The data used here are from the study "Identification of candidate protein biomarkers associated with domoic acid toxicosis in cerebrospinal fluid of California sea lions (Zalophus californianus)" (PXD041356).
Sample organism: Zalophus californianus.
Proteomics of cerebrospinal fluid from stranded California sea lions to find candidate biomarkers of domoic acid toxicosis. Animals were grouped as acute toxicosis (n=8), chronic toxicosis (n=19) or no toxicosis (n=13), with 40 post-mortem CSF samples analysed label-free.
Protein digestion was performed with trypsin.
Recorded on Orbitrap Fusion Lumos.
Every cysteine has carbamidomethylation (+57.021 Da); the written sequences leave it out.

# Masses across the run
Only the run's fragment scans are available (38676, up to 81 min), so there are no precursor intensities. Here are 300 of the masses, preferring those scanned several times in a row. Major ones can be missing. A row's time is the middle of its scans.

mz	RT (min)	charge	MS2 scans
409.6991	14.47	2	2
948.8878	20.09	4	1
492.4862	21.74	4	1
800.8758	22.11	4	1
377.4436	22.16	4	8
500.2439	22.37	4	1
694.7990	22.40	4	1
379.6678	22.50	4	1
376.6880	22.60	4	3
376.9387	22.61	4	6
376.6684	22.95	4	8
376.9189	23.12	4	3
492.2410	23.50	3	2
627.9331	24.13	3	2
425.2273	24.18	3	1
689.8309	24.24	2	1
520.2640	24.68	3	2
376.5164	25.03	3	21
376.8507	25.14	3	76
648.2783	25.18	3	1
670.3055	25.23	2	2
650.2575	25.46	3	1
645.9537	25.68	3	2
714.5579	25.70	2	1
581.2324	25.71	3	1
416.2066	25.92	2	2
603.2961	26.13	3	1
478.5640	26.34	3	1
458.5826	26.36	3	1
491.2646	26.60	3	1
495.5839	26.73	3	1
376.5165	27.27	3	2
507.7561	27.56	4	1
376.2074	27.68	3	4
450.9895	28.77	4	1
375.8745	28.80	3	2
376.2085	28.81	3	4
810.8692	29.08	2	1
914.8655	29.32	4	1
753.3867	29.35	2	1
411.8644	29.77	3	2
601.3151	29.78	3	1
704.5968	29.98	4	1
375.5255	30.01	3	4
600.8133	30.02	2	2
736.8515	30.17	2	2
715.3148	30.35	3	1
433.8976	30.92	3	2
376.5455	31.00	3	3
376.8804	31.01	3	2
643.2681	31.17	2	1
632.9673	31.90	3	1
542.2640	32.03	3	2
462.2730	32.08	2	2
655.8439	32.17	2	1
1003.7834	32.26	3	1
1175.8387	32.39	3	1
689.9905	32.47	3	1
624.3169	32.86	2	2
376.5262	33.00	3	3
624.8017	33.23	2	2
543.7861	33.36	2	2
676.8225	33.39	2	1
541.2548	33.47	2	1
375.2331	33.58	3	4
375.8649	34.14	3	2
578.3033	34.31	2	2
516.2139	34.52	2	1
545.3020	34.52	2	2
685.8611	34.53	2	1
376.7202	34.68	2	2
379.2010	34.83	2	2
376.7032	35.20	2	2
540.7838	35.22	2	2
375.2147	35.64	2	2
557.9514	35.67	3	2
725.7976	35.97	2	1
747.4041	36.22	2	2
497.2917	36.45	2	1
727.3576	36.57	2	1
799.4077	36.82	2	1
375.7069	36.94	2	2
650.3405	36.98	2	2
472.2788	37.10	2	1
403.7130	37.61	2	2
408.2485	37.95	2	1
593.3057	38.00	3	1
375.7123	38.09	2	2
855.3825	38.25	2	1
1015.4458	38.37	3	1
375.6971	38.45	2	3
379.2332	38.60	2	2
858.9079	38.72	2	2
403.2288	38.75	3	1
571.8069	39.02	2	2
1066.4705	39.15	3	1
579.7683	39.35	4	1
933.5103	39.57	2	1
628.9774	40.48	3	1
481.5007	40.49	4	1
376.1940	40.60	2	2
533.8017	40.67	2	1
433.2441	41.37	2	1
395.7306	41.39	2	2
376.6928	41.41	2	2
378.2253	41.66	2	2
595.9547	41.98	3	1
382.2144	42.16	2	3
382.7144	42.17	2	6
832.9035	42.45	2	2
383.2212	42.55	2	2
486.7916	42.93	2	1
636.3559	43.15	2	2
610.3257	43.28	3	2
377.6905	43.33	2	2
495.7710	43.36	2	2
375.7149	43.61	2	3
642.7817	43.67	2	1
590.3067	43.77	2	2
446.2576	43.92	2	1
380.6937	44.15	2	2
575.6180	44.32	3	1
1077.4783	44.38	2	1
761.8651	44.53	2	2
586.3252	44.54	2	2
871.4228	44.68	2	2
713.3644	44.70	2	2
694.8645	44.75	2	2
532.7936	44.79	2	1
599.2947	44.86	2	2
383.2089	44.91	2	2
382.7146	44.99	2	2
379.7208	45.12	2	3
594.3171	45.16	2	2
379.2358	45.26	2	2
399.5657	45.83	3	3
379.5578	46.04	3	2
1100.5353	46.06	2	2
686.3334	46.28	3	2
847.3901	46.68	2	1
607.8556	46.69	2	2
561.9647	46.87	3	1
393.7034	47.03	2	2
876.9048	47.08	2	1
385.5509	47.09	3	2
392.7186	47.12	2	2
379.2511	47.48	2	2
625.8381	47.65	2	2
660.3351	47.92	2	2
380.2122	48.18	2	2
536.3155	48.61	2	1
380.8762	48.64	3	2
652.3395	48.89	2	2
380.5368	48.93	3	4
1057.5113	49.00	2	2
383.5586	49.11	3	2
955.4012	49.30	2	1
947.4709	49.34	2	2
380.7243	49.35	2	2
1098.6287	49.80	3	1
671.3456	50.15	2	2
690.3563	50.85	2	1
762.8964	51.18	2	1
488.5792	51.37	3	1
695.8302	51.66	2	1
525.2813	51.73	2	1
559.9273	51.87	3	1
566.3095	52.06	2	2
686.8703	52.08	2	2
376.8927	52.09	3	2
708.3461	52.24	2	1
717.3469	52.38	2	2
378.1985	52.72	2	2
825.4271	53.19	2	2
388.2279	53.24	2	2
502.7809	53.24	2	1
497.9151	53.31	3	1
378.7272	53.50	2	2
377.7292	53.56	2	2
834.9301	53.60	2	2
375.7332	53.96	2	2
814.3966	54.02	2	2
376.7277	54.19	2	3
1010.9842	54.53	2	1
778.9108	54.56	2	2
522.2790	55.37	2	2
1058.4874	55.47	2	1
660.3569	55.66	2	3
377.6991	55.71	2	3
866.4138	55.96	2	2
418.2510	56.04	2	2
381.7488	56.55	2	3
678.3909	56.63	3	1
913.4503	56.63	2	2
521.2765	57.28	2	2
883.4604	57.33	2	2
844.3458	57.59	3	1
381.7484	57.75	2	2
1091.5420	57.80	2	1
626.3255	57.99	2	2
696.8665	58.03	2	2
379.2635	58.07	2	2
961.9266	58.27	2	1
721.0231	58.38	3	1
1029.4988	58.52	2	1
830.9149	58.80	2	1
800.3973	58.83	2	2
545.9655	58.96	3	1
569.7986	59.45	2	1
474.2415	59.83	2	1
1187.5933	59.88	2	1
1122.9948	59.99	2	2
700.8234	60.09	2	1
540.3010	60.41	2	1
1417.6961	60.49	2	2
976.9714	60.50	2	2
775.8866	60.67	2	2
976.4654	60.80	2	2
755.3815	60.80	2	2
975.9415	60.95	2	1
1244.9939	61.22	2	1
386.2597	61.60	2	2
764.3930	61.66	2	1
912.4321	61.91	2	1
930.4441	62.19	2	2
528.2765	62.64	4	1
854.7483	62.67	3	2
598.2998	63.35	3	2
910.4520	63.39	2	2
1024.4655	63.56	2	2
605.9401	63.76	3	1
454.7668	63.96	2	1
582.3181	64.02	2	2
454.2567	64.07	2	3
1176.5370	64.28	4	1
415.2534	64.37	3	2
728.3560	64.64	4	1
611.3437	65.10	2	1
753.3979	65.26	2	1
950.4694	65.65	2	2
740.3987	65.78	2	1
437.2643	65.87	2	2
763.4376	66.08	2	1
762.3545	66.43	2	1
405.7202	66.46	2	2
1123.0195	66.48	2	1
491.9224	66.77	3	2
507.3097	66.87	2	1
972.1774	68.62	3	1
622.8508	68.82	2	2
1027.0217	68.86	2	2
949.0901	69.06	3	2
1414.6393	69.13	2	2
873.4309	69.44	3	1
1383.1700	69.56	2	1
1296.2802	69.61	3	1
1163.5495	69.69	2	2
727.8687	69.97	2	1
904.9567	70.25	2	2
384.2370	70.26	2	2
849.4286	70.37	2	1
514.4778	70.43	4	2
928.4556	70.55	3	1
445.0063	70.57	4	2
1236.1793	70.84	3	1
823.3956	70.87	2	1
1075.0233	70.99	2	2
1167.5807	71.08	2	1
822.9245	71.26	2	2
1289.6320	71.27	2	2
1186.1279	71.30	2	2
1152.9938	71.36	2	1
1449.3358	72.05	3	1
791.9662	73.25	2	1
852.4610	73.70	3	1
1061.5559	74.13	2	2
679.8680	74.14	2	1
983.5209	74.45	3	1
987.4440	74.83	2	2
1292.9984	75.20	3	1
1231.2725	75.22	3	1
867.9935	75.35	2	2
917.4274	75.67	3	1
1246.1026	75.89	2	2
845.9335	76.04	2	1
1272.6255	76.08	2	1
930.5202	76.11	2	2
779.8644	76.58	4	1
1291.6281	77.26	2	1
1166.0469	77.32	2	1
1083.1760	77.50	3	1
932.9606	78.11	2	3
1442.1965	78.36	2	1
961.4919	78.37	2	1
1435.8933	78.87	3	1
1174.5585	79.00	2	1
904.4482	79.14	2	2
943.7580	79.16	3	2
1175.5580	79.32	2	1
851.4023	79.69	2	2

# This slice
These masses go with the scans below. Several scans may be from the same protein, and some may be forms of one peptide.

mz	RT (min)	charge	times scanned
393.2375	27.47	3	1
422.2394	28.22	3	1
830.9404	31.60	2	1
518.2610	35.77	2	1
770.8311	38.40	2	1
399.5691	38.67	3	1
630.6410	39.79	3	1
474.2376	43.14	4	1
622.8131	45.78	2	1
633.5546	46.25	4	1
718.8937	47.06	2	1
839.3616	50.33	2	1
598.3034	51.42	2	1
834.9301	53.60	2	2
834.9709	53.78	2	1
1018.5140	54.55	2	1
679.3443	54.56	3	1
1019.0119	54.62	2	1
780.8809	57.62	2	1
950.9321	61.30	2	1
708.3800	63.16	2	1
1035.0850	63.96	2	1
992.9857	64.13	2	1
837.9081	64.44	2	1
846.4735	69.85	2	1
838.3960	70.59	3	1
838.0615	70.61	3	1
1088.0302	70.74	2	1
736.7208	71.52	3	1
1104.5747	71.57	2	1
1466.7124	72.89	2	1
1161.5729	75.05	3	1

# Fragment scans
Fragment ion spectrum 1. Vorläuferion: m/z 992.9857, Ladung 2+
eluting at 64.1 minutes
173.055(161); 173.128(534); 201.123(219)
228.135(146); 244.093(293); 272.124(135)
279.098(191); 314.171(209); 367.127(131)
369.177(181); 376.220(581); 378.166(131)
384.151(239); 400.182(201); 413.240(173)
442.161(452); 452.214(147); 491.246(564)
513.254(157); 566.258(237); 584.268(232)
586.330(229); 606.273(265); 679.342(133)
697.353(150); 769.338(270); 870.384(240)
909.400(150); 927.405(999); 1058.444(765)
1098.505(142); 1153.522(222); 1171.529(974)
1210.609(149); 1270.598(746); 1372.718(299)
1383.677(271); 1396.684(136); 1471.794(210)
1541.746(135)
Explained peaks:
376.220 y4
491.246 y5
606.273 y6
769.338 y7
870.384 y8
927.405 y9
1058.444 y10
1171.529 y11
1270.598 y12
1383.677 y13
1541.746 y15
201.123 b2
909.400 y9-H2O
1153.522 y11-H2O
584.268 b6-H2O
697.353 b7-H2O
173.128 a2
173.055 internal-DG
244.093 internal-QD
279.098 internal-YD
Top hit: SIQDGTIVLMGTYDDGATK (prob. 99%)

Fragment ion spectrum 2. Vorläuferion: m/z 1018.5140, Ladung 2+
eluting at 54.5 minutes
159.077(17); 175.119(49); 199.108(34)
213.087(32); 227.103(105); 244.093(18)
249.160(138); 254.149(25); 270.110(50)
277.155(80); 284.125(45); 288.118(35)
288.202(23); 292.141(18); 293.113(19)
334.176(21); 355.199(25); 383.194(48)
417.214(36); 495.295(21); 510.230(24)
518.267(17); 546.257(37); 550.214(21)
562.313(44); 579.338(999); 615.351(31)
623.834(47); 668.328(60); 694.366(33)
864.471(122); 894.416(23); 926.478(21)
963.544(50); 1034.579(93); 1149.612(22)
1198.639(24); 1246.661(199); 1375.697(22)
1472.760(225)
Explained peaks:
175.119 y1
288.202 y2
579.338 y5
694.366 y6
864.471 y8
963.544 y9
1034.579 y10
1149.612 y11
1246.661 y12
623.834 y12^2+
1375.697 y13
1472.760 y14
277.155 b2
334.176 b3
562.313 y5-NH3
417.214 b4-H2O
546.257 b5-H2O
249.160 a2
159.077 internal-GT
199.108 internal-EP-CO
213.087 internal-PD
227.103 internal-EP
270.110 internal-DPG
284.125 internal-PDA
288.118 internal-GTE
292.141 internal-PGH
383.194 internal-PDAV
Top hit: YLGTEPEPDAVGLDPGHIR (prob. 99%)

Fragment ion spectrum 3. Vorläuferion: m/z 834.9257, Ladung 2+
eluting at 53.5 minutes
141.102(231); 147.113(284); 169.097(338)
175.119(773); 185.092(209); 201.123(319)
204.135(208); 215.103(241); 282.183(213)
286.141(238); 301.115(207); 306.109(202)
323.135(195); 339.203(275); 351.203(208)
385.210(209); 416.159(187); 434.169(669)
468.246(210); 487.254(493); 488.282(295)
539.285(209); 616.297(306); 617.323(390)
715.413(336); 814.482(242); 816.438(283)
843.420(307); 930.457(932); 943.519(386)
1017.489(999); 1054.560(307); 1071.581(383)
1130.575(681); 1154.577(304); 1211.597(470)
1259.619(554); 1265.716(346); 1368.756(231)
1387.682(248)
Explained peaks:
175.119 y1
488.282 y4
617.323 y5
930.457 y8
1017.489 y9
1130.575 y10
1259.619 y11
1387.682 y12
169.097 b2
282.183 b3
539.285 b5
141.102 a2
185.092 internal-SP
201.123 internal-LS
286.141 internal-SPT
339.203 internal-PLQ
468.246 internal-PLQE
Top hit: APLQELSPTDEEALR (prob. 99%)
Likely also present: ANDPSLQEVNLNNIK (2+), giving y1 147.113, b3 301.115, y6 715.413, y7 814.482, y8 943.519, y9 1071.581, y12 1368.756

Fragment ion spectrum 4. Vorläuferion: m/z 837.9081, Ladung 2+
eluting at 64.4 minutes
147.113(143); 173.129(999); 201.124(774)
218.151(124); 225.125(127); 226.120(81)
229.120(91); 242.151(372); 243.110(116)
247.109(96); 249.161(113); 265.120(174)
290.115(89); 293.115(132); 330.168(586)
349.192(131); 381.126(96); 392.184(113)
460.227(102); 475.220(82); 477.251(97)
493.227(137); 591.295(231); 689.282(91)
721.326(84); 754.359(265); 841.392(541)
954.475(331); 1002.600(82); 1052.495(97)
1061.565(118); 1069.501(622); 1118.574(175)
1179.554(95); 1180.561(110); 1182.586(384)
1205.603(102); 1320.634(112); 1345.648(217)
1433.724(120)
Explained peaks:
147.113 y1
218.151 y2
349.192 y3
477.251 y4
591.295 y5
754.359 y6
841.392 y7
954.475 y8
1069.501 y9
1182.586 y10
1345.648 y11
201.124 b2
330.168 b3
493.227 b4
460.227 y4-NH3
475.220 b4-H2O
1180.561 b10-H2O
173.129 a2
229.120 internal-LD
243.110 internal-NQ
265.120 internal-EY-CO
293.115 internal-EY
392.184 internal-YLD
Top hit: SLEYLDLSYNQMAK (prob. 99%)
Likely also present: LQLDSPEDAEFIVAK (2+), giving b2 242.151, y10 1118.574, y11 1205.603, y12 1320.634, y13 1433.724

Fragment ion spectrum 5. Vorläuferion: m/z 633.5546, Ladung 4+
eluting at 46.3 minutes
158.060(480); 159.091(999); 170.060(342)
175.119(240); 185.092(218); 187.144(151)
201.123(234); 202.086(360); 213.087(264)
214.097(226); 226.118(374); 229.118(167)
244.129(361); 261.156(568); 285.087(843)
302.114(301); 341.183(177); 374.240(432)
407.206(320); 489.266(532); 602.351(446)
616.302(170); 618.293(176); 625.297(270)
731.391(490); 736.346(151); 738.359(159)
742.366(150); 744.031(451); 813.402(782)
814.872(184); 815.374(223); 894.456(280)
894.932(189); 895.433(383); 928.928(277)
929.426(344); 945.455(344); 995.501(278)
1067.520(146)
Explained peaks:
261.156 y2
374.240 y3
489.266 y4
602.351 y5
731.391 y6
894.456 y7
995.501 y8
894.932 y15^2+
945.455 y16^2+
744.031 y19^3+
302.114 b2
244.129 y2-NH3
736.346 y12-NH3^2+
185.092 internal-DP-CO
201.123 internal-ID-CO
213.087 internal-DP
229.118 internal-ID
341.183 internal-PDK
159.091 W immonium
895.433 y15^2+ M+1
Top hit: WDPDKTGDKPHMQTYEIDLNK (prob. 99%)

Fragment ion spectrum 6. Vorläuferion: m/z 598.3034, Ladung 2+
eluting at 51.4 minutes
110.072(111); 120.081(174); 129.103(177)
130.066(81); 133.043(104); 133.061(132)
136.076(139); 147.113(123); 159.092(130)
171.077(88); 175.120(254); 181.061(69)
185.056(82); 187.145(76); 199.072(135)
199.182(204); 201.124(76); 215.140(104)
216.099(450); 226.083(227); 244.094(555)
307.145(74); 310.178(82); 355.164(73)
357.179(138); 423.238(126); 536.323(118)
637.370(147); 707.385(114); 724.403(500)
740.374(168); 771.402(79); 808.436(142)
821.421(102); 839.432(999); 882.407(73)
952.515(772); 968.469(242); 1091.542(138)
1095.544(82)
Explained peaks:
175.120 y1
423.238 y3
536.323 y4
637.370 y5
724.403 y6
839.432 y7
952.515 y8
244.094 b2
357.179 b3
821.421 y7-H2O
226.083 b2-H2O
216.099 a2
187.145 internal-TL-CO
215.140 internal-TL
120.081 F immonium
Top hit: NEIDSTLTFR (prob. 99%)

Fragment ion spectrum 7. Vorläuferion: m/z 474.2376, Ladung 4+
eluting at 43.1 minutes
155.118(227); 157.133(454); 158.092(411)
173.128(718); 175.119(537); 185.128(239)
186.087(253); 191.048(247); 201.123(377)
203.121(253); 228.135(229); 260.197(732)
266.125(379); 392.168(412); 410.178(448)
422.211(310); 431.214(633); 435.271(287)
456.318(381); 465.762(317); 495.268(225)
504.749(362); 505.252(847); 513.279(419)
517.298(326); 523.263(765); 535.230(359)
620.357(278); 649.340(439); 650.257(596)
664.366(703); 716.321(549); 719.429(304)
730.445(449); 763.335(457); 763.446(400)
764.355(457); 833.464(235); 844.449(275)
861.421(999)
Explained peaks:
649.340 y5
861.421 y7
431.214 y7^2+
504.749 y8^2+
266.125 b2
410.178 b4
523.263 b5
422.211 y7-H2O^2+
392.168 b4-H2O
505.252 b5-H2O
495.268 a5
Top hit: HQGSLYSLFPDHHVEK (prob. 90%)

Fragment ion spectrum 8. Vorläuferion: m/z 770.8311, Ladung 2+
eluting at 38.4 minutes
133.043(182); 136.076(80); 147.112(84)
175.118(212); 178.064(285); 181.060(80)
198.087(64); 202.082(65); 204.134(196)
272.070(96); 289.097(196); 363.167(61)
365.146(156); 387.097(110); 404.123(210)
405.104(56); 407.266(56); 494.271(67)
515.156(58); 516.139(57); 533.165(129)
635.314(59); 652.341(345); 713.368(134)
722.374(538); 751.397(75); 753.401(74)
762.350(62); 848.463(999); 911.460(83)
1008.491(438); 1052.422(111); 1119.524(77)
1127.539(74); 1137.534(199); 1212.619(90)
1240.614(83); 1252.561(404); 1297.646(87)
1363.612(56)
Explained peaks:
175.118 y1
494.271 y4
652.341 y6
848.463 y8
1008.491 y9
1137.534 y10
1252.561 y11
289.097 b2
404.123 b3
533.165 b4
635.314 y6-NH3
1119.524 y10-H2O
272.070 b2-NH3
387.097 b3-NH3
515.156 b4-H2O
516.139 b4-NH3
133.043 a1
405.104 internal-DEC
136.076 Y immonium
Top hit: CQDECPVGTYGVR (prob. 99%)

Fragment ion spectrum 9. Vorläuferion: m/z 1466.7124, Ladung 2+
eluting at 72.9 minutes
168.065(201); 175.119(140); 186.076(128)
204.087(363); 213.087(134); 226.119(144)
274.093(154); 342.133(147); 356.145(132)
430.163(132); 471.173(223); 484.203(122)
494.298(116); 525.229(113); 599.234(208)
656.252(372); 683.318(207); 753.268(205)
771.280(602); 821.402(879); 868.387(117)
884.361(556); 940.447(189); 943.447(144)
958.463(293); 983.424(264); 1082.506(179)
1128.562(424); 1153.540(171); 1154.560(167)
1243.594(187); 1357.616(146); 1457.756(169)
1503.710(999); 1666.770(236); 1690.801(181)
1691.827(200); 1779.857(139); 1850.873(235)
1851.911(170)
Explained peaks:
494.298 y4
821.402 y7
958.463 y8
1128.562 y10
1243.594 y11
1503.710 y13
1666.770 y14
1779.857 y15
1850.873 y16
213.087 b2
342.133 b3
471.173 b4
599.234 b5
656.252 b6
771.280 b7
884.361 b8
983.424 b9
1082.506 b10
1153.540 b11
940.447 y8-H2O
753.268 b7-H2O
356.145 internal-PEE
484.203 internal-PEEQ
683.318 internal-PYDGIH
Top hit: DPEEQGDIVVALYPYDGIHPDDLSFK (prob. 90%)

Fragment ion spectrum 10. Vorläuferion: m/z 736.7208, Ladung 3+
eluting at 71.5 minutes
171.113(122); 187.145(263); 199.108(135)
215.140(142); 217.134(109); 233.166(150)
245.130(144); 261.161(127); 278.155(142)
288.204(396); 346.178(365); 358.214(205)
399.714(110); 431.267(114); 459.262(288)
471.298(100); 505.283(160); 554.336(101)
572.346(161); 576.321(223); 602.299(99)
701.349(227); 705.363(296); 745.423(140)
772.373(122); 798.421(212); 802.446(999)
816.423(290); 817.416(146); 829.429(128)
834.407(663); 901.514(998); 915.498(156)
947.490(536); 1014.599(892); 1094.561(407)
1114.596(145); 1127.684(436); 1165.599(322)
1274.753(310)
Explained peaks:
278.155 y2
505.283 y4
576.321 y5
705.363 y6
834.407 y7
947.490 y8
1094.561 y9
1165.599 y10
215.140 b2
915.498 b9
1114.596 b11
798.421 b8-H2O
399.714 b8-H2O^2+
187.145 a2
Top hit: TLKPGTMSVQAFLEEANLMK (prob. 99%)
Likely also present: TPFLLVGTQIDLR (2+), giving b2 199.108, y2 288.204, b3 346.178, b4 459.262, b5 572.346, y6 745.423, y7 802.446, y8 901.514, y9 1014.599, y10 1127.684, y11 1274.753

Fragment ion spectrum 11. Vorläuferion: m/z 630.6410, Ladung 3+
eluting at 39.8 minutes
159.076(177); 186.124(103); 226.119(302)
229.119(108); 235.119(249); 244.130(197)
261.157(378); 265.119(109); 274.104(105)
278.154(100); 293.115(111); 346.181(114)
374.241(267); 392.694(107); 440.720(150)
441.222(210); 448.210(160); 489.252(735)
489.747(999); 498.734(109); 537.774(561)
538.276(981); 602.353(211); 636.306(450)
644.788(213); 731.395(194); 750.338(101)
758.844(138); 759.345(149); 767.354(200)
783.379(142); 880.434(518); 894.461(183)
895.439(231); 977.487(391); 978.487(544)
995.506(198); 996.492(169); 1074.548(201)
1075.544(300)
Against scan 5, this peptide measures about 641.29 Da lighter. Shared peaks include that scan's y2, y3, y5, y6, y7 and y8.
Explained peaks:
261.157 y2
374.241 y3
602.353 y5
731.395 y6
894.461 y7
995.506 y8
159.076 b2
274.104 b3
636.306 b6
767.354 b7
448.210 b8^2+
498.734 b9^2+
644.788 b11^2+
758.844 b13^2+
244.130 y2-NH3
978.487 y8-NH3
489.252 y8-H2O^2+
489.747 y8-NH3^2+
229.119 internal-ID
235.119 internal-PH
265.119 internal-TY
293.115 internal-YE
759.345 b13^2+ M+1
Top hit: TGDKPHMQTYEIDLNK (prob. 99%)

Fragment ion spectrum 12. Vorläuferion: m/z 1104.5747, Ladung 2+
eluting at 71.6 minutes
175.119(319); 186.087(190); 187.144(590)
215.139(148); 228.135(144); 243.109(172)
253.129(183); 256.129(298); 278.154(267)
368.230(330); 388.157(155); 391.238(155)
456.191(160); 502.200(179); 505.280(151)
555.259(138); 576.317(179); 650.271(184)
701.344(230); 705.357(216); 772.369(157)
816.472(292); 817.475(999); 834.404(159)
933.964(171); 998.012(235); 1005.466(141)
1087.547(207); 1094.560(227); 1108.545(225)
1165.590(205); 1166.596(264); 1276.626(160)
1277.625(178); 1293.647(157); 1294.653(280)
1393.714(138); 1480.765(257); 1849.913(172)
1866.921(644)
The same neutral mass as scan 10, at another charge and at about the same time. Shared peaks include scan 10's b2, y2, y4, y5, y6, y7, y9 and y10.
Explained peaks:
278.154 y2
391.238 y3
505.280 y4
576.317 y5
705.357 y6
834.404 y7
1094.560 y9
1165.590 y10
1293.647 y11
215.139 b2
1276.626 y11-NH3
187.144 a2
256.129 internal-PGT
1166.596 y10 M+1
1277.625 y11-NH3 M+1
Top hit: TLKPGTMSVQAFLEEANLMK (prob. 99%)

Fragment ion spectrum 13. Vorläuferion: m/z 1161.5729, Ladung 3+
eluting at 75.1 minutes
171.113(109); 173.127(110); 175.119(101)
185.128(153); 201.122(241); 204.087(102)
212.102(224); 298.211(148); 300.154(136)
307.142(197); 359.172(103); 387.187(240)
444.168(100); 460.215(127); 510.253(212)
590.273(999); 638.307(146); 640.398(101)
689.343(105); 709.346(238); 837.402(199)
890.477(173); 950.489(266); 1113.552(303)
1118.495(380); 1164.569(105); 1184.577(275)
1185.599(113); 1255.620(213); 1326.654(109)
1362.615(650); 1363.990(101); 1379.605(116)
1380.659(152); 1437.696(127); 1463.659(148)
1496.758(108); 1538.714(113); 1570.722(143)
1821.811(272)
Explained peaks: no ion series assigned
Top hit: unidentified

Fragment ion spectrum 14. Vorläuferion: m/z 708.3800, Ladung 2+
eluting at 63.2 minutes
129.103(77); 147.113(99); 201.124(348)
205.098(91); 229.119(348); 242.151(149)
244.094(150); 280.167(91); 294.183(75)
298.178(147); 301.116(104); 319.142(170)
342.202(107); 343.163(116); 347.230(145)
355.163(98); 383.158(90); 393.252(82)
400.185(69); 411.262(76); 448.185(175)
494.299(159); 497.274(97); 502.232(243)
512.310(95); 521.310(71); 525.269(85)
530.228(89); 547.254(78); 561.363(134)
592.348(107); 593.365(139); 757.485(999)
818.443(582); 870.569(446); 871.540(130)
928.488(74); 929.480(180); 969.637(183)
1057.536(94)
Explained peaks:
147.113 y1
294.183 y2
521.310 y5
592.348 y6
818.443 y8
229.119 b2
342.202 b3
129.103 y1-H2O
928.488 y9-H2O
929.480 y9-NH3
1057.536 y10-NH3
201.124 a2
355.163 internal-QPE
525.269 internal-PEAGGI
Top hit: DLLQQPEAGGIFK (prob. 99%)
Likely also present: FGNEVIPVTITVK (2+), giving b2 205.098, b3 319.142, y3 347.230, b4 448.185, b5 547.254, y5 561.363, y7 757.485, y8 870.569, y9 969.637

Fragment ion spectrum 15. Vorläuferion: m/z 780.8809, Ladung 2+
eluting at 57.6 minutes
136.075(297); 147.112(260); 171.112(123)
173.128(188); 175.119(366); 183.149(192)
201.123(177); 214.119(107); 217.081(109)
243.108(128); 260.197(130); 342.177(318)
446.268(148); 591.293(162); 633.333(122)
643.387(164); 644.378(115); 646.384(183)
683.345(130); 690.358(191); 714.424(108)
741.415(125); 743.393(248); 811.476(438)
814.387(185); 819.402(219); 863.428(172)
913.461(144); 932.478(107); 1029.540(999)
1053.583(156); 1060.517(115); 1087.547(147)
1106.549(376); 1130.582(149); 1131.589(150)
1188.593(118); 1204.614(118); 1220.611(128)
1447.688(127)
Explained peaks:
175.119 y1
591.293 y5
690.358 y6
819.402 y7
932.478 y8
1029.540 y9
1130.582 y10
1447.688 y13
201.123 b2
342.177 y3-NH3
173.128 a2
1131.589 y10 M+1
Top hit: ISDDTPLEVMTSPR (prob. 90%)

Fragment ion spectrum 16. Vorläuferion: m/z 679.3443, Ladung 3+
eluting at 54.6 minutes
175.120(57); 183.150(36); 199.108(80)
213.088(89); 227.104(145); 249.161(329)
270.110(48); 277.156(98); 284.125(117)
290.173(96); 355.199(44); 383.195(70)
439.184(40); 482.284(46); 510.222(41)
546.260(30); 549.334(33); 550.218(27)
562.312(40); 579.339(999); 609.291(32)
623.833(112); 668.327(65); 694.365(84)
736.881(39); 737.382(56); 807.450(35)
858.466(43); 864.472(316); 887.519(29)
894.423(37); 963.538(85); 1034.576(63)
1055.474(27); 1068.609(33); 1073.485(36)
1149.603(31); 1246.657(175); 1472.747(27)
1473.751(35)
Same neutral mass as scan 2, at another charge and at about the same time. The peaks in common include that scan's y6, y8, y9, y10, y11, y12, y12^2+ and y14.
Explained peaks:
175.120 y1
482.284 y4
579.339 y5
290.173 y5^2+
694.365 y6
807.450 y7
864.472 y8
963.538 y9
1034.576 y10
1149.603 y11
1246.657 y12
623.833 y12^2+
1472.747 y14
736.881 y14^2+
277.156 b2
1073.485 b10
562.312 y5-NH3
546.260 b5-H2O
1055.474 b10-H2O
249.161 a2
199.108 internal-EP-CO
213.088 internal-PD
227.104 internal-EP
270.110 internal-DPG
284.125 internal-PDA
383.195 internal-PDAV
439.184 internal-PEPD
510.222 internal-PEPDA
609.291 internal-PEPDAV
737.382 y14^2+ M+1
1473.751 y14 M+1
Top hit: YLGTEPEPDAVGLDPGHIR (prob. 99%)

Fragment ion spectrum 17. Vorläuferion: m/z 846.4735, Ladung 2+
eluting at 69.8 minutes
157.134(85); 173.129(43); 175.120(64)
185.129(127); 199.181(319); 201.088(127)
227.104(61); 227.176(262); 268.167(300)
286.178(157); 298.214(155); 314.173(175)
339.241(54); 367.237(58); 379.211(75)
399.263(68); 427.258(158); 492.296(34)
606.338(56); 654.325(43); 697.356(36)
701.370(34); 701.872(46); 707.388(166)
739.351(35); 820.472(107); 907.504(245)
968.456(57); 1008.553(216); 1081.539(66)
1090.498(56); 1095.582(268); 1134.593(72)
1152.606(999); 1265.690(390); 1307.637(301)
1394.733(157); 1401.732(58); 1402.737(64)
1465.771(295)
Explained peaks:
175.120 y1
379.211 y3
492.296 y4
606.338 y5
707.388 y6
820.472 y7
907.504 y8
1008.553 y9
1095.582 y10
1152.606 y11
1265.690 y12
1394.733 y13
1465.771 y14
227.176 b2
298.214 b3
427.258 b4
1134.593 y11-H2O
199.181 a2
399.263 a4
157.134 internal-IA-CO
185.129 internal-IA
201.088 internal-AE
314.173 internal-IAE
Top hit: LIAELGSTSITNLGFR (prob. 99%)

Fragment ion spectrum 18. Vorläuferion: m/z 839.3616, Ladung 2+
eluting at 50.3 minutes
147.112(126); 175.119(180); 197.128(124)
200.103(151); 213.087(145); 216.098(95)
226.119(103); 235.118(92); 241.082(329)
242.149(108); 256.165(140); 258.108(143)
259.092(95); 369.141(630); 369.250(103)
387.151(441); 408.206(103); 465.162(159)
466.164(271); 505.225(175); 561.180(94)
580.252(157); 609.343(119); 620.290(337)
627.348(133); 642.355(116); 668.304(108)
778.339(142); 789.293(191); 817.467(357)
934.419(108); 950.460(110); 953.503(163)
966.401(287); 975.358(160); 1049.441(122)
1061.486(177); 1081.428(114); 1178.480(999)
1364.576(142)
Explained peaks:
147.112 y1
505.225 y5
778.339 y7
966.401 y9
1081.428 y10
1178.480 y11
259.092 b2
387.151 b3
241.082 b2-H2O
369.141 b3-H2O
213.087 internal-PD
242.149 internal-QI
258.108 internal-EQ
561.180 internal-PDGMC
Top hit: EEQIPDGMCIDADGK (prob. 99%)

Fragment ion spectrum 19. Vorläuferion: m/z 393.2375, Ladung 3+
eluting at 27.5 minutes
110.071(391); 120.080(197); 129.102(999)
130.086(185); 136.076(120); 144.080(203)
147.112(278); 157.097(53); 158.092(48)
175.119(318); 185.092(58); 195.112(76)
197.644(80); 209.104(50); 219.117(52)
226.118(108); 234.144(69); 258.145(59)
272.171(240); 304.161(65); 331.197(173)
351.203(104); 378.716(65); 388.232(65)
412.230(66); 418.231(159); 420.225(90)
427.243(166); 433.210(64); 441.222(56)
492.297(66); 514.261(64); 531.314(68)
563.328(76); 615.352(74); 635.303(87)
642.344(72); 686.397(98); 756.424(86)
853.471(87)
Explained peaks:
147.112 y1
234.144 y2
331.197 y3
418.231 y4
531.314 y5
756.424 y7
378.716 y7^2+
853.471 y8
427.243 y8^2+
129.102 y1-H2O
130.086 y1-NH3
157.097 y3-H2O^2+
642.344 y6-NH3
420.225 internal-PPPQ
Top hit: VKPPPQISPSK (prob. 99%)

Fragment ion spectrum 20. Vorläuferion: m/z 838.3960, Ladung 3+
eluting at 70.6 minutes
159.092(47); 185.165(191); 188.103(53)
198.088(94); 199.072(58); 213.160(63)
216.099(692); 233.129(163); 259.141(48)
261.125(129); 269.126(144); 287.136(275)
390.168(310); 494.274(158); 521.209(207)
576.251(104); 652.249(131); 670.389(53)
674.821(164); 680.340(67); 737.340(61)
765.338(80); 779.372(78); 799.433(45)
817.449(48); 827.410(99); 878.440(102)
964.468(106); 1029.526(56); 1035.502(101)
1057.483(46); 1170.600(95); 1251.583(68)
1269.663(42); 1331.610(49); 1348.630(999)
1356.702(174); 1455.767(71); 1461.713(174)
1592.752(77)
Explained peaks:
494.274 y4
680.340 y6
827.410 y7
964.468 y8
1035.502 y9
1251.583 y11
674.821 y12^2+
1461.713 y13
1592.752 y14
216.099 b2
287.136 b3
1348.630 b12
198.088 b2-H2O
199.072 b2-NH3
269.126 b3-H2O
1331.610 b12-NH3
188.103 a2
259.141 a3
233.129 internal-PY-CO
261.125 internal-PY
390.168 internal-PYE
521.209 internal-PYEM
652.249 internal-PYEMM
765.338 internal-PYEMML
Top hit: NTALPYEMMLPSEAHFADYVGR isolated at M+1 (prob. 99%)

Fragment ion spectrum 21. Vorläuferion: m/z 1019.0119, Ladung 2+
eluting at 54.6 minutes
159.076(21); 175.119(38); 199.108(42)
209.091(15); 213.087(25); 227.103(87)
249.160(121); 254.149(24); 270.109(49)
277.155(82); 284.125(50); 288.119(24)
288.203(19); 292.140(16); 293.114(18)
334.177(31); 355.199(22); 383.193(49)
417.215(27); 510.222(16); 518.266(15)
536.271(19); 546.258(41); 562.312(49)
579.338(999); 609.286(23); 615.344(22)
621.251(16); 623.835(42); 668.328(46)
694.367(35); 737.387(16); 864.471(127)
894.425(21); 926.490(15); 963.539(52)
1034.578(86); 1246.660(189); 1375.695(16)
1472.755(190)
Explained peaks:
175.119 y1
288.203 y2
579.338 y5
694.367 y6
864.471 y8
963.539 y9
1034.578 y10
1246.660 y12
623.835 y12^2+
1375.695 y13
1472.755 y14
277.155 b2
334.177 b3
562.312 y5-NH3
417.215 b4-H2O
546.258 b5-H2O
249.160 a2
159.076 internal-GT
199.108 internal-EP-CO
209.091 internal-EP-H2O
213.087 internal-PD
227.103 internal-EP
270.109 internal-DPG
284.125 internal-PDA
288.119 internal-GTE
292.140 internal-PGH
383.193 internal-PDAV
510.222 internal-PEPDA
609.286 internal-PEPDAV
Top hit: YLGTEPEPDAVGLDPGHIR isolated at M+1 (prob. 99%)

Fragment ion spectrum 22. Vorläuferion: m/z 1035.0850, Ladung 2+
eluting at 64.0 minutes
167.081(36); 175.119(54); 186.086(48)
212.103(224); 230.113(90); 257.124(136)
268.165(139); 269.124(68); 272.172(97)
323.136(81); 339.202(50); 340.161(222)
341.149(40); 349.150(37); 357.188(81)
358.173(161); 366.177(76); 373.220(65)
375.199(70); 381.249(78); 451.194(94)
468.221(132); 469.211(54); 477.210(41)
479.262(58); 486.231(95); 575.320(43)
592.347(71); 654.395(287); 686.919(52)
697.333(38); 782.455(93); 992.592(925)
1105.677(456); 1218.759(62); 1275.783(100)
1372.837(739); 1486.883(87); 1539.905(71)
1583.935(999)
Explained peaks:
175.119 y1
272.172 y2
373.220 y3
654.395 y6
782.455 y7
992.592 y9
1105.677 y10
1218.759 y11
1275.783 y12
1372.837 y13
686.919 y13^2+
1486.883 y14
1583.935 y15
257.124 b3
358.173 b4
486.231 b5
697.333 b7
340.161 b4-H2O
341.149 b4-NH3
468.221 b5-H2O
469.211 b5-NH3
186.086 internal-GQ
212.103 internal-PN
230.113 internal-QT
268.165 internal-PGI
269.124 internal-NPG
339.202 internal-PIQ
366.177 internal-PNPG
381.249 internal-PGIL
479.262 internal-PNPGI
592.347 internal-PNPGIL
Top hit: AGQTQPNPGILPIQPALTPR (prob. 99%)

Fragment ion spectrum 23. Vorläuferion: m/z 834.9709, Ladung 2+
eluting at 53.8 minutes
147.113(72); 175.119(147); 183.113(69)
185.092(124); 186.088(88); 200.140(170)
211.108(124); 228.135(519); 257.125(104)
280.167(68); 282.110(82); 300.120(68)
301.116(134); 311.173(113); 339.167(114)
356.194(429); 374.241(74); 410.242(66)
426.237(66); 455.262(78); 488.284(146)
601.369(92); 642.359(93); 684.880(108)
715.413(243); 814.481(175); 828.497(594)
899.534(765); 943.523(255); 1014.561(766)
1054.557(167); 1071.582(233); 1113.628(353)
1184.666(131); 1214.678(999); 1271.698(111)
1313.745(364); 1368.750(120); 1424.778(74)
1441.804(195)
Explained peaks:
175.119 y1
828.497 y8
899.534 y9
1014.561 y10
1113.628 y11
1214.678 y12
1313.745 y13
1441.804 y14
228.135 b2
356.194 b3
455.262 b4
1424.778 y14-NH3
211.108 b2-NH3
339.167 b3-NH3
200.140 a2
257.125 internal-QQ
Top hit: VQQVTVDAPVSSVALR (prob. 99%)
Likely also present: ANDPSLQEVNLNNIK (2+), giving y1 147.113, b2 186.088, b3 301.116, y3 374.241, y4 488.284, y5 601.369, y6 715.413, y7 814.481, y8 943.523, y9 1071.582, y10 1184.666, y11 1271.698, y12 1368.750

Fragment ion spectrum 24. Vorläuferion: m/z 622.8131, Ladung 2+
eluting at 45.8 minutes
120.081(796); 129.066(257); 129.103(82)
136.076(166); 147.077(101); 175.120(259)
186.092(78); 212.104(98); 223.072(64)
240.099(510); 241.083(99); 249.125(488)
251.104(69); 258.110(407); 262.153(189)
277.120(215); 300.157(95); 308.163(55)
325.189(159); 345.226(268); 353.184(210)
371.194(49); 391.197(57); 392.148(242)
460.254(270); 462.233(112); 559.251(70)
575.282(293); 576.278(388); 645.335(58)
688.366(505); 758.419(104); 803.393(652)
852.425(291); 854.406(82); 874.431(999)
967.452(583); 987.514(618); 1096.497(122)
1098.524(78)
Explained peaks:
175.120 y1
345.226 y3
460.254 y4
575.282 y5
688.366 y6
803.393 y7
874.431 y8
987.514 y9
258.110 b2
371.194 b3
240.099 b2-H2O
241.083 b2-NH3
353.184 b3-H2O
300.157 internal-IAD
Top hit: EQIADIDDAVR (prob. 99%)
Likely also present: FEDYLNAESR (2+), giving y2 262.153, b2 277.120, y3 391.197, b3 392.148, y4 462.233, y5 576.278, y7 852.425, y8 967.452, y9 1096.497

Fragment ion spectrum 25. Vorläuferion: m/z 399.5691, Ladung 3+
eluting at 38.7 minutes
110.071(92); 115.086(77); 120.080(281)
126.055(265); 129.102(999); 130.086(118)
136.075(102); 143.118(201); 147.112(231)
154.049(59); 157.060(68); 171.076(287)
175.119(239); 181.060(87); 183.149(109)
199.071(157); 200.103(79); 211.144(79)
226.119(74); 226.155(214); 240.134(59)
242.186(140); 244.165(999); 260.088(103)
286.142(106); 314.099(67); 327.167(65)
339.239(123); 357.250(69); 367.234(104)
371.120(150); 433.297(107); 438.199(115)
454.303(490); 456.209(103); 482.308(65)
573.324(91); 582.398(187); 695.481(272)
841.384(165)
Explained peaks:
147.112 y1
244.165 y2
357.250 y3
454.303 y4
582.398 y5
695.481 y6
433.297 y8^2+
129.102 y1-H2O
130.086 y1-NH3
226.155 y2-H2O
339.239 y3-H2O
199.071 b2-H2O
314.099 b3-H2O
371.120 b4-H2O
260.088 internal-SDG
286.142 internal-DGI
Top hit: ESDGILKPLPK (prob. 99%)

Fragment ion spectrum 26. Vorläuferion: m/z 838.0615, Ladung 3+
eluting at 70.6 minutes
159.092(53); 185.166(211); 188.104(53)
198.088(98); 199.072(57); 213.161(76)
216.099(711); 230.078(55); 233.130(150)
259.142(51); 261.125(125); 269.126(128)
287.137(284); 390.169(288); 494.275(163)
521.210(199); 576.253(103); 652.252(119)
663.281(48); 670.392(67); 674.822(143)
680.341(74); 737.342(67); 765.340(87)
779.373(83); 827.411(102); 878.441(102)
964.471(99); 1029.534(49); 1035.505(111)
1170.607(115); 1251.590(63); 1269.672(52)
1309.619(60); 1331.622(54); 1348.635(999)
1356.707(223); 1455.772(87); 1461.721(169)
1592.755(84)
Explained peaks:
494.275 y4
680.341 y6
827.411 y7
964.471 y8
1035.505 y9
1251.590 y11
674.822 y12^2+
1461.721 y13
1592.755 y14
216.099 b2
287.137 b3
1348.635 b12
198.088 b2-H2O
199.072 b2-NH3
269.126 b3-H2O
188.104 a2
259.142 a3
233.130 internal-PY-CO
261.125 internal-PY
390.169 internal-PYE
521.210 internal-PYEM
652.252 internal-PYEMM
765.340 internal-PYEMML
Top hit: NTALPYEMMLPSEAHFADYVGR (prob. 99%)

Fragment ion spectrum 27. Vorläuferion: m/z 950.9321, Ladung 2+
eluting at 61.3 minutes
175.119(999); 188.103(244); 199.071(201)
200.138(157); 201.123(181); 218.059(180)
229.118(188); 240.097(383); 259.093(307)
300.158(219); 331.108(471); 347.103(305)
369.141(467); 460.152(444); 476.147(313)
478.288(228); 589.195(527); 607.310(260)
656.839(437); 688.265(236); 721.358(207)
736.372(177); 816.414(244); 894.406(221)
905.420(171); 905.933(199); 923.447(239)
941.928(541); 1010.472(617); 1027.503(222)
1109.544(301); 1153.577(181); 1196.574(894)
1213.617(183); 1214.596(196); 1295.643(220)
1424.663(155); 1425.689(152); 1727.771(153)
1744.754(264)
Explained peaks:
175.119 y1
478.288 y3
736.372 y5
1027.503 y8
1213.617 y10
607.310 y10^2+
656.839 y11^2+
721.358 y12^2+
894.406 y15^2+
331.108 b3
460.152 b4
589.195 b5
688.265 b6
923.447 y7-NH3
1010.472 y8-NH3
1109.544 y9-NH3
1196.574 y10-NH3
1295.643 y11-NH3
1424.663 y12-NH3
941.928 precursor-H2O^2+
201.123 internal-EV-CO
218.059 internal-GC
229.118 internal-EV
259.093 internal-EE
347.103 internal-GCE
476.147 internal-GCEE
Top hit: (+42.01)-AGCEEVSVSGFEEFRR (prob. 99%)

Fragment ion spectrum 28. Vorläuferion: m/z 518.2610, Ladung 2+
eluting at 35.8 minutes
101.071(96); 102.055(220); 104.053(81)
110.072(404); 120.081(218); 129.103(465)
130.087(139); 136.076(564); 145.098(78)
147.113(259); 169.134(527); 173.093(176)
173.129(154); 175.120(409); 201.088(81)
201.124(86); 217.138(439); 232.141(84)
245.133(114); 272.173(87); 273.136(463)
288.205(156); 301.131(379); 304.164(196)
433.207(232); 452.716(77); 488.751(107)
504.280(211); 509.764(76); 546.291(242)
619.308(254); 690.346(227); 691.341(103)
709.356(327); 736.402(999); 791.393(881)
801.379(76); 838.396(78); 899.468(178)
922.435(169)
Explained peaks:
175.120 y1
288.205 y2
504.280 y4
619.308 y5
690.346 y6
791.393 y7
922.435 y8
245.133 b2
452.716 y8-H2O^2+
217.138 a2
102.055 E immonium
104.053 M immonium
Top hit: LMTADSEIR (prob. 99%)

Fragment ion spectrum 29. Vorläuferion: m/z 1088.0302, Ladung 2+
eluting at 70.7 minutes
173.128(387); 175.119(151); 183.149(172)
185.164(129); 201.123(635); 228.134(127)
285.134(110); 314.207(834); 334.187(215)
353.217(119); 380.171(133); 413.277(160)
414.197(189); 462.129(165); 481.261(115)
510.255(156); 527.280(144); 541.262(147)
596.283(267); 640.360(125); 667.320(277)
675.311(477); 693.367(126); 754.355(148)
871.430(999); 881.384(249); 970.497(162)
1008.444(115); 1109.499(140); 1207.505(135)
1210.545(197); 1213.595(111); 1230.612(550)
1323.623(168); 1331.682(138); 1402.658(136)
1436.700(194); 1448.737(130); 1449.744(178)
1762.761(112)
Explained peaks:
675.311 y6
871.430 y8
970.497 y9
1230.612 y11
1402.658 y13
1762.761 y16
201.123 b2
314.207 b3
413.277 b4
173.128 a2
285.134 internal-HF
334.187 internal-PVH
462.129 internal-CEGD
596.283 internal-PVHFD
667.320 internal-PVHFDA
693.367 internal-PYVPVH
Top hit: SIIVACEGDPYVPVHFDASV (prob. 90%)

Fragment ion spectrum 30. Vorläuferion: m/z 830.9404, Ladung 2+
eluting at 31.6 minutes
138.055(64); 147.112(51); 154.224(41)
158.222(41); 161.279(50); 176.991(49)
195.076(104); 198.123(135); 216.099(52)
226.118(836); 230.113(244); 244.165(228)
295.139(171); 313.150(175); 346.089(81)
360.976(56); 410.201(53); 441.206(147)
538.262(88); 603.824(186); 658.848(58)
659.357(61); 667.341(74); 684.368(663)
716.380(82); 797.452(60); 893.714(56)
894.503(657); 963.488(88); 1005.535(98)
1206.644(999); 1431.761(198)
Explained peaks:
147.112 y1
244.165 y2
684.368 y6
797.452 y7
894.503 y8
1206.644 y11
603.824 y11^2+
1431.761 y13
716.380 y13^2+
230.113 b2
667.341 y6-NH3
1005.535 y9-NH3
658.848 y12-H2O^2+
198.123 internal-QP-CO
216.099 internal-SQ
226.118 internal-QP
295.139 internal-QPS-H2O
313.150 internal-QPS
410.201 internal-PQPS
441.206 internal-QPSQ
538.262 internal-PQPSQ
Top hit: TQPQPSQPLPQSQPK (prob. 99%)

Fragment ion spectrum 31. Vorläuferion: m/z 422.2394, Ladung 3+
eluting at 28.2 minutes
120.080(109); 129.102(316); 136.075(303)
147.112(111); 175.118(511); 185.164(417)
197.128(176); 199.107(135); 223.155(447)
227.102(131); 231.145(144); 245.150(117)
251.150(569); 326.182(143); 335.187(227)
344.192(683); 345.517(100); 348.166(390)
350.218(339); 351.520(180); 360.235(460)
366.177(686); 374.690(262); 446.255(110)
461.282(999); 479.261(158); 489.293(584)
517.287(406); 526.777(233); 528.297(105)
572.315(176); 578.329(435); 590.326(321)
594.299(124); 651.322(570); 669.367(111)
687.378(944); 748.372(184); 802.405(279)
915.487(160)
Explained peaks:
175.118 y1
360.235 y3
461.282 y4
231.145 y4^2+
590.326 y5
687.378 y6
344.192 y6^2+
802.405 y7
915.487 y8
526.777 y9^2+
351.520 y9^3+
350.218 b3
578.329 b5
572.315 y5-H2O
669.367 y6-H2O
335.187 y6-H2O^2+
185.164 a2
199.107 internal-PE-CO
223.155 internal-IH-CO
227.102 internal-PE
251.150 internal-IH
366.177 internal-HLD
479.261 internal-IHLD
Top hit: VIHLDPETGKR (prob. 99%)

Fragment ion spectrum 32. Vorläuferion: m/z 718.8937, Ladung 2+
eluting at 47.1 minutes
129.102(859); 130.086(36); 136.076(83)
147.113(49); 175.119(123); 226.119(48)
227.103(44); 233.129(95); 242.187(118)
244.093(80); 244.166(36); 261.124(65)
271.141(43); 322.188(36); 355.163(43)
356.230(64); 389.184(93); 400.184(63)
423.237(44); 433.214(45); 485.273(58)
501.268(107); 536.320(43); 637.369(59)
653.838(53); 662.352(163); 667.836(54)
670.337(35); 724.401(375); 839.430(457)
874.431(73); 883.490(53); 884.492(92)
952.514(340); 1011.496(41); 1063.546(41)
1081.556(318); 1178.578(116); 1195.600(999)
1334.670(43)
Compared with scan 6, this peptide measures about 241.18 Da heavier. Recurring here: scan 6's y1, y3, y4, y5, y6, y7 and y8. Moved by the same mass: scan 6's b2 to 485.273 (b4 here).
Explained peaks:
175.119 y1
322.188 y2
423.237 y3
536.320 y4
637.369 y5
724.401 y6
839.430 y7
952.514 y8
1081.556 y9
1195.600 y10
662.352 y11^2+
242.187 b2
356.230 b3
485.273 b4
1063.546 y9-H2O
1178.578 y10-NH3
653.838 y11-NH3^2+
244.093 internal-NE
Top hit: IKNEIDSTLTFR (prob. 99%)

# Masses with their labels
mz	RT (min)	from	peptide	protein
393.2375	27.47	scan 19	VKPPPQISPSK	BCAS3
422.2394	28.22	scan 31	VIHLDPETGKR	RGN
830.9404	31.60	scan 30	TQPQPSQPLPQSQPK	AAK1
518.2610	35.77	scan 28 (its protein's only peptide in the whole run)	LMTADSEIR	ECHDC1 (rests on one peptide)
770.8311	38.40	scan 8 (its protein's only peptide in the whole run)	CQDECPVGTYGVR	MEGF10 (rests on one peptide)
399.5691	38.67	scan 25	ESDGILKPLPK	AARS1
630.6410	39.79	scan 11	TGDKPHMQTYEIDLNK	SDHB
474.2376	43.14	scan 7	HQGSLYSLFPDHHVEK	RGN
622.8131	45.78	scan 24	EQIADIDDAVR	SUB1
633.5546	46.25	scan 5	WDPDKTGDKPHMQTYEIDLNK	SDHB
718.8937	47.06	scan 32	IKNEIDSTLTFR	SDHB
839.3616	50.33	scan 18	EEQIPDGMCIDADGK	RGN
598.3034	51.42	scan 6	NEIDSTLTFR	SDHB
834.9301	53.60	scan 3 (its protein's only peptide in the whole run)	APLQELSPTDEEALR	HOGA1 (rests on one peptide)
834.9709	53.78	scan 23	VQQVTVDAPVSSVALR	RGN
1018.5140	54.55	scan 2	YLGTEPEPDAVGLDPGHIR	TST
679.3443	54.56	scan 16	YLGTEPEPDAVGLDPGHIR	TST
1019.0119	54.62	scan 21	YLGTEPEPDAVGLDPGHIR isolated at M+1	TST
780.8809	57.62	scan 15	ISDDTPLEVMTSPR	BCAS3
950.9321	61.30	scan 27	(+42.01)-AGCEEVSVSGFEEFRR	TXNDC17
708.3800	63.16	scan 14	DLLQQPEAGGIFK	RGN
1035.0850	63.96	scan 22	AGQTQPNPGILPIQPALTPR	AAK1
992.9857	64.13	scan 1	SIQDGTIVLMGTYDDGATK	FAM3C
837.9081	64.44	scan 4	SLEYLDLSYNQMAK	LUM
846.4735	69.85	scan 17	LIAELGSTSITNLGFR	FAM3C
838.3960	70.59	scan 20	NTALPYEMMLPSEAHFADYVGR isolated at M+1	TST
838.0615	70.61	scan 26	NTALPYEMMLPSEAHFADYVGR	TST
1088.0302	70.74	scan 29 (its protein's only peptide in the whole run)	SIIVACEGDPYVPVHFDASV	RNASE1 (rests on one peptide)
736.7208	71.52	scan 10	TLKPGTMSVQAFLEEANLMK	LYN
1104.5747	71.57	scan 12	TLKPGTMSVQAFLEEANLMK	LYN
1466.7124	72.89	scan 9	DPEEQGDIVVALYPYDGIHPDDLSFK	LYN
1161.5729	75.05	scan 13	unlabelled	-

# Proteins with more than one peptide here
- Scans 1 and 17: 2 peptides of Protein FAM3C (FAM3C, A0A6J2BE04). These scans cover residues 138-156 and 164-179 of its 227 residues.
- Scans 2, 16, 20, 21 and 26: 2 peptides of Sulfurtransferase (TST, A0A6J2CZ23). These scans cover residues 131-152 and 253-271 of its 362 residues.
- Scans 5, 6, 11 and 32: 4 peptides of Succinate dehydrogenase [ubiquinone] iron-sulfur subunit, mitochondrial (SDHB, A0A6J2FLM8). These scans cover residues 47-67 and 79-90 of its 280 residues.
- Scans 7, 14, 18, 23 and 31: 5 peptides of Regucalcin (RGN, A0A6J2E2Z7). These scans cover residues 57-72, 138-153, 207-221, 232-242 and 279-291 of its 307 residues.
- Scans 9, 10 and 12: 2 peptides of Tyrosine-protein kinase (LYN, A0A6J2BQ26). These scans cover residues 39-64 and 255-274 of its 491 residues.
- Scans 15 and 19: 2 peptides of BCAS3 microtubule associated cell migration factor (BCAS3, A0A6J2FM26). These scans cover residues 577-587 and 652-665 of its 964 residues.
- Scans 22 and 30: 2 peptides of AP2-associated protein kinase 1 (AAK1, A0A6J2FE68). These scans cover residues 391-410 and 439-453 of its 1332 residues.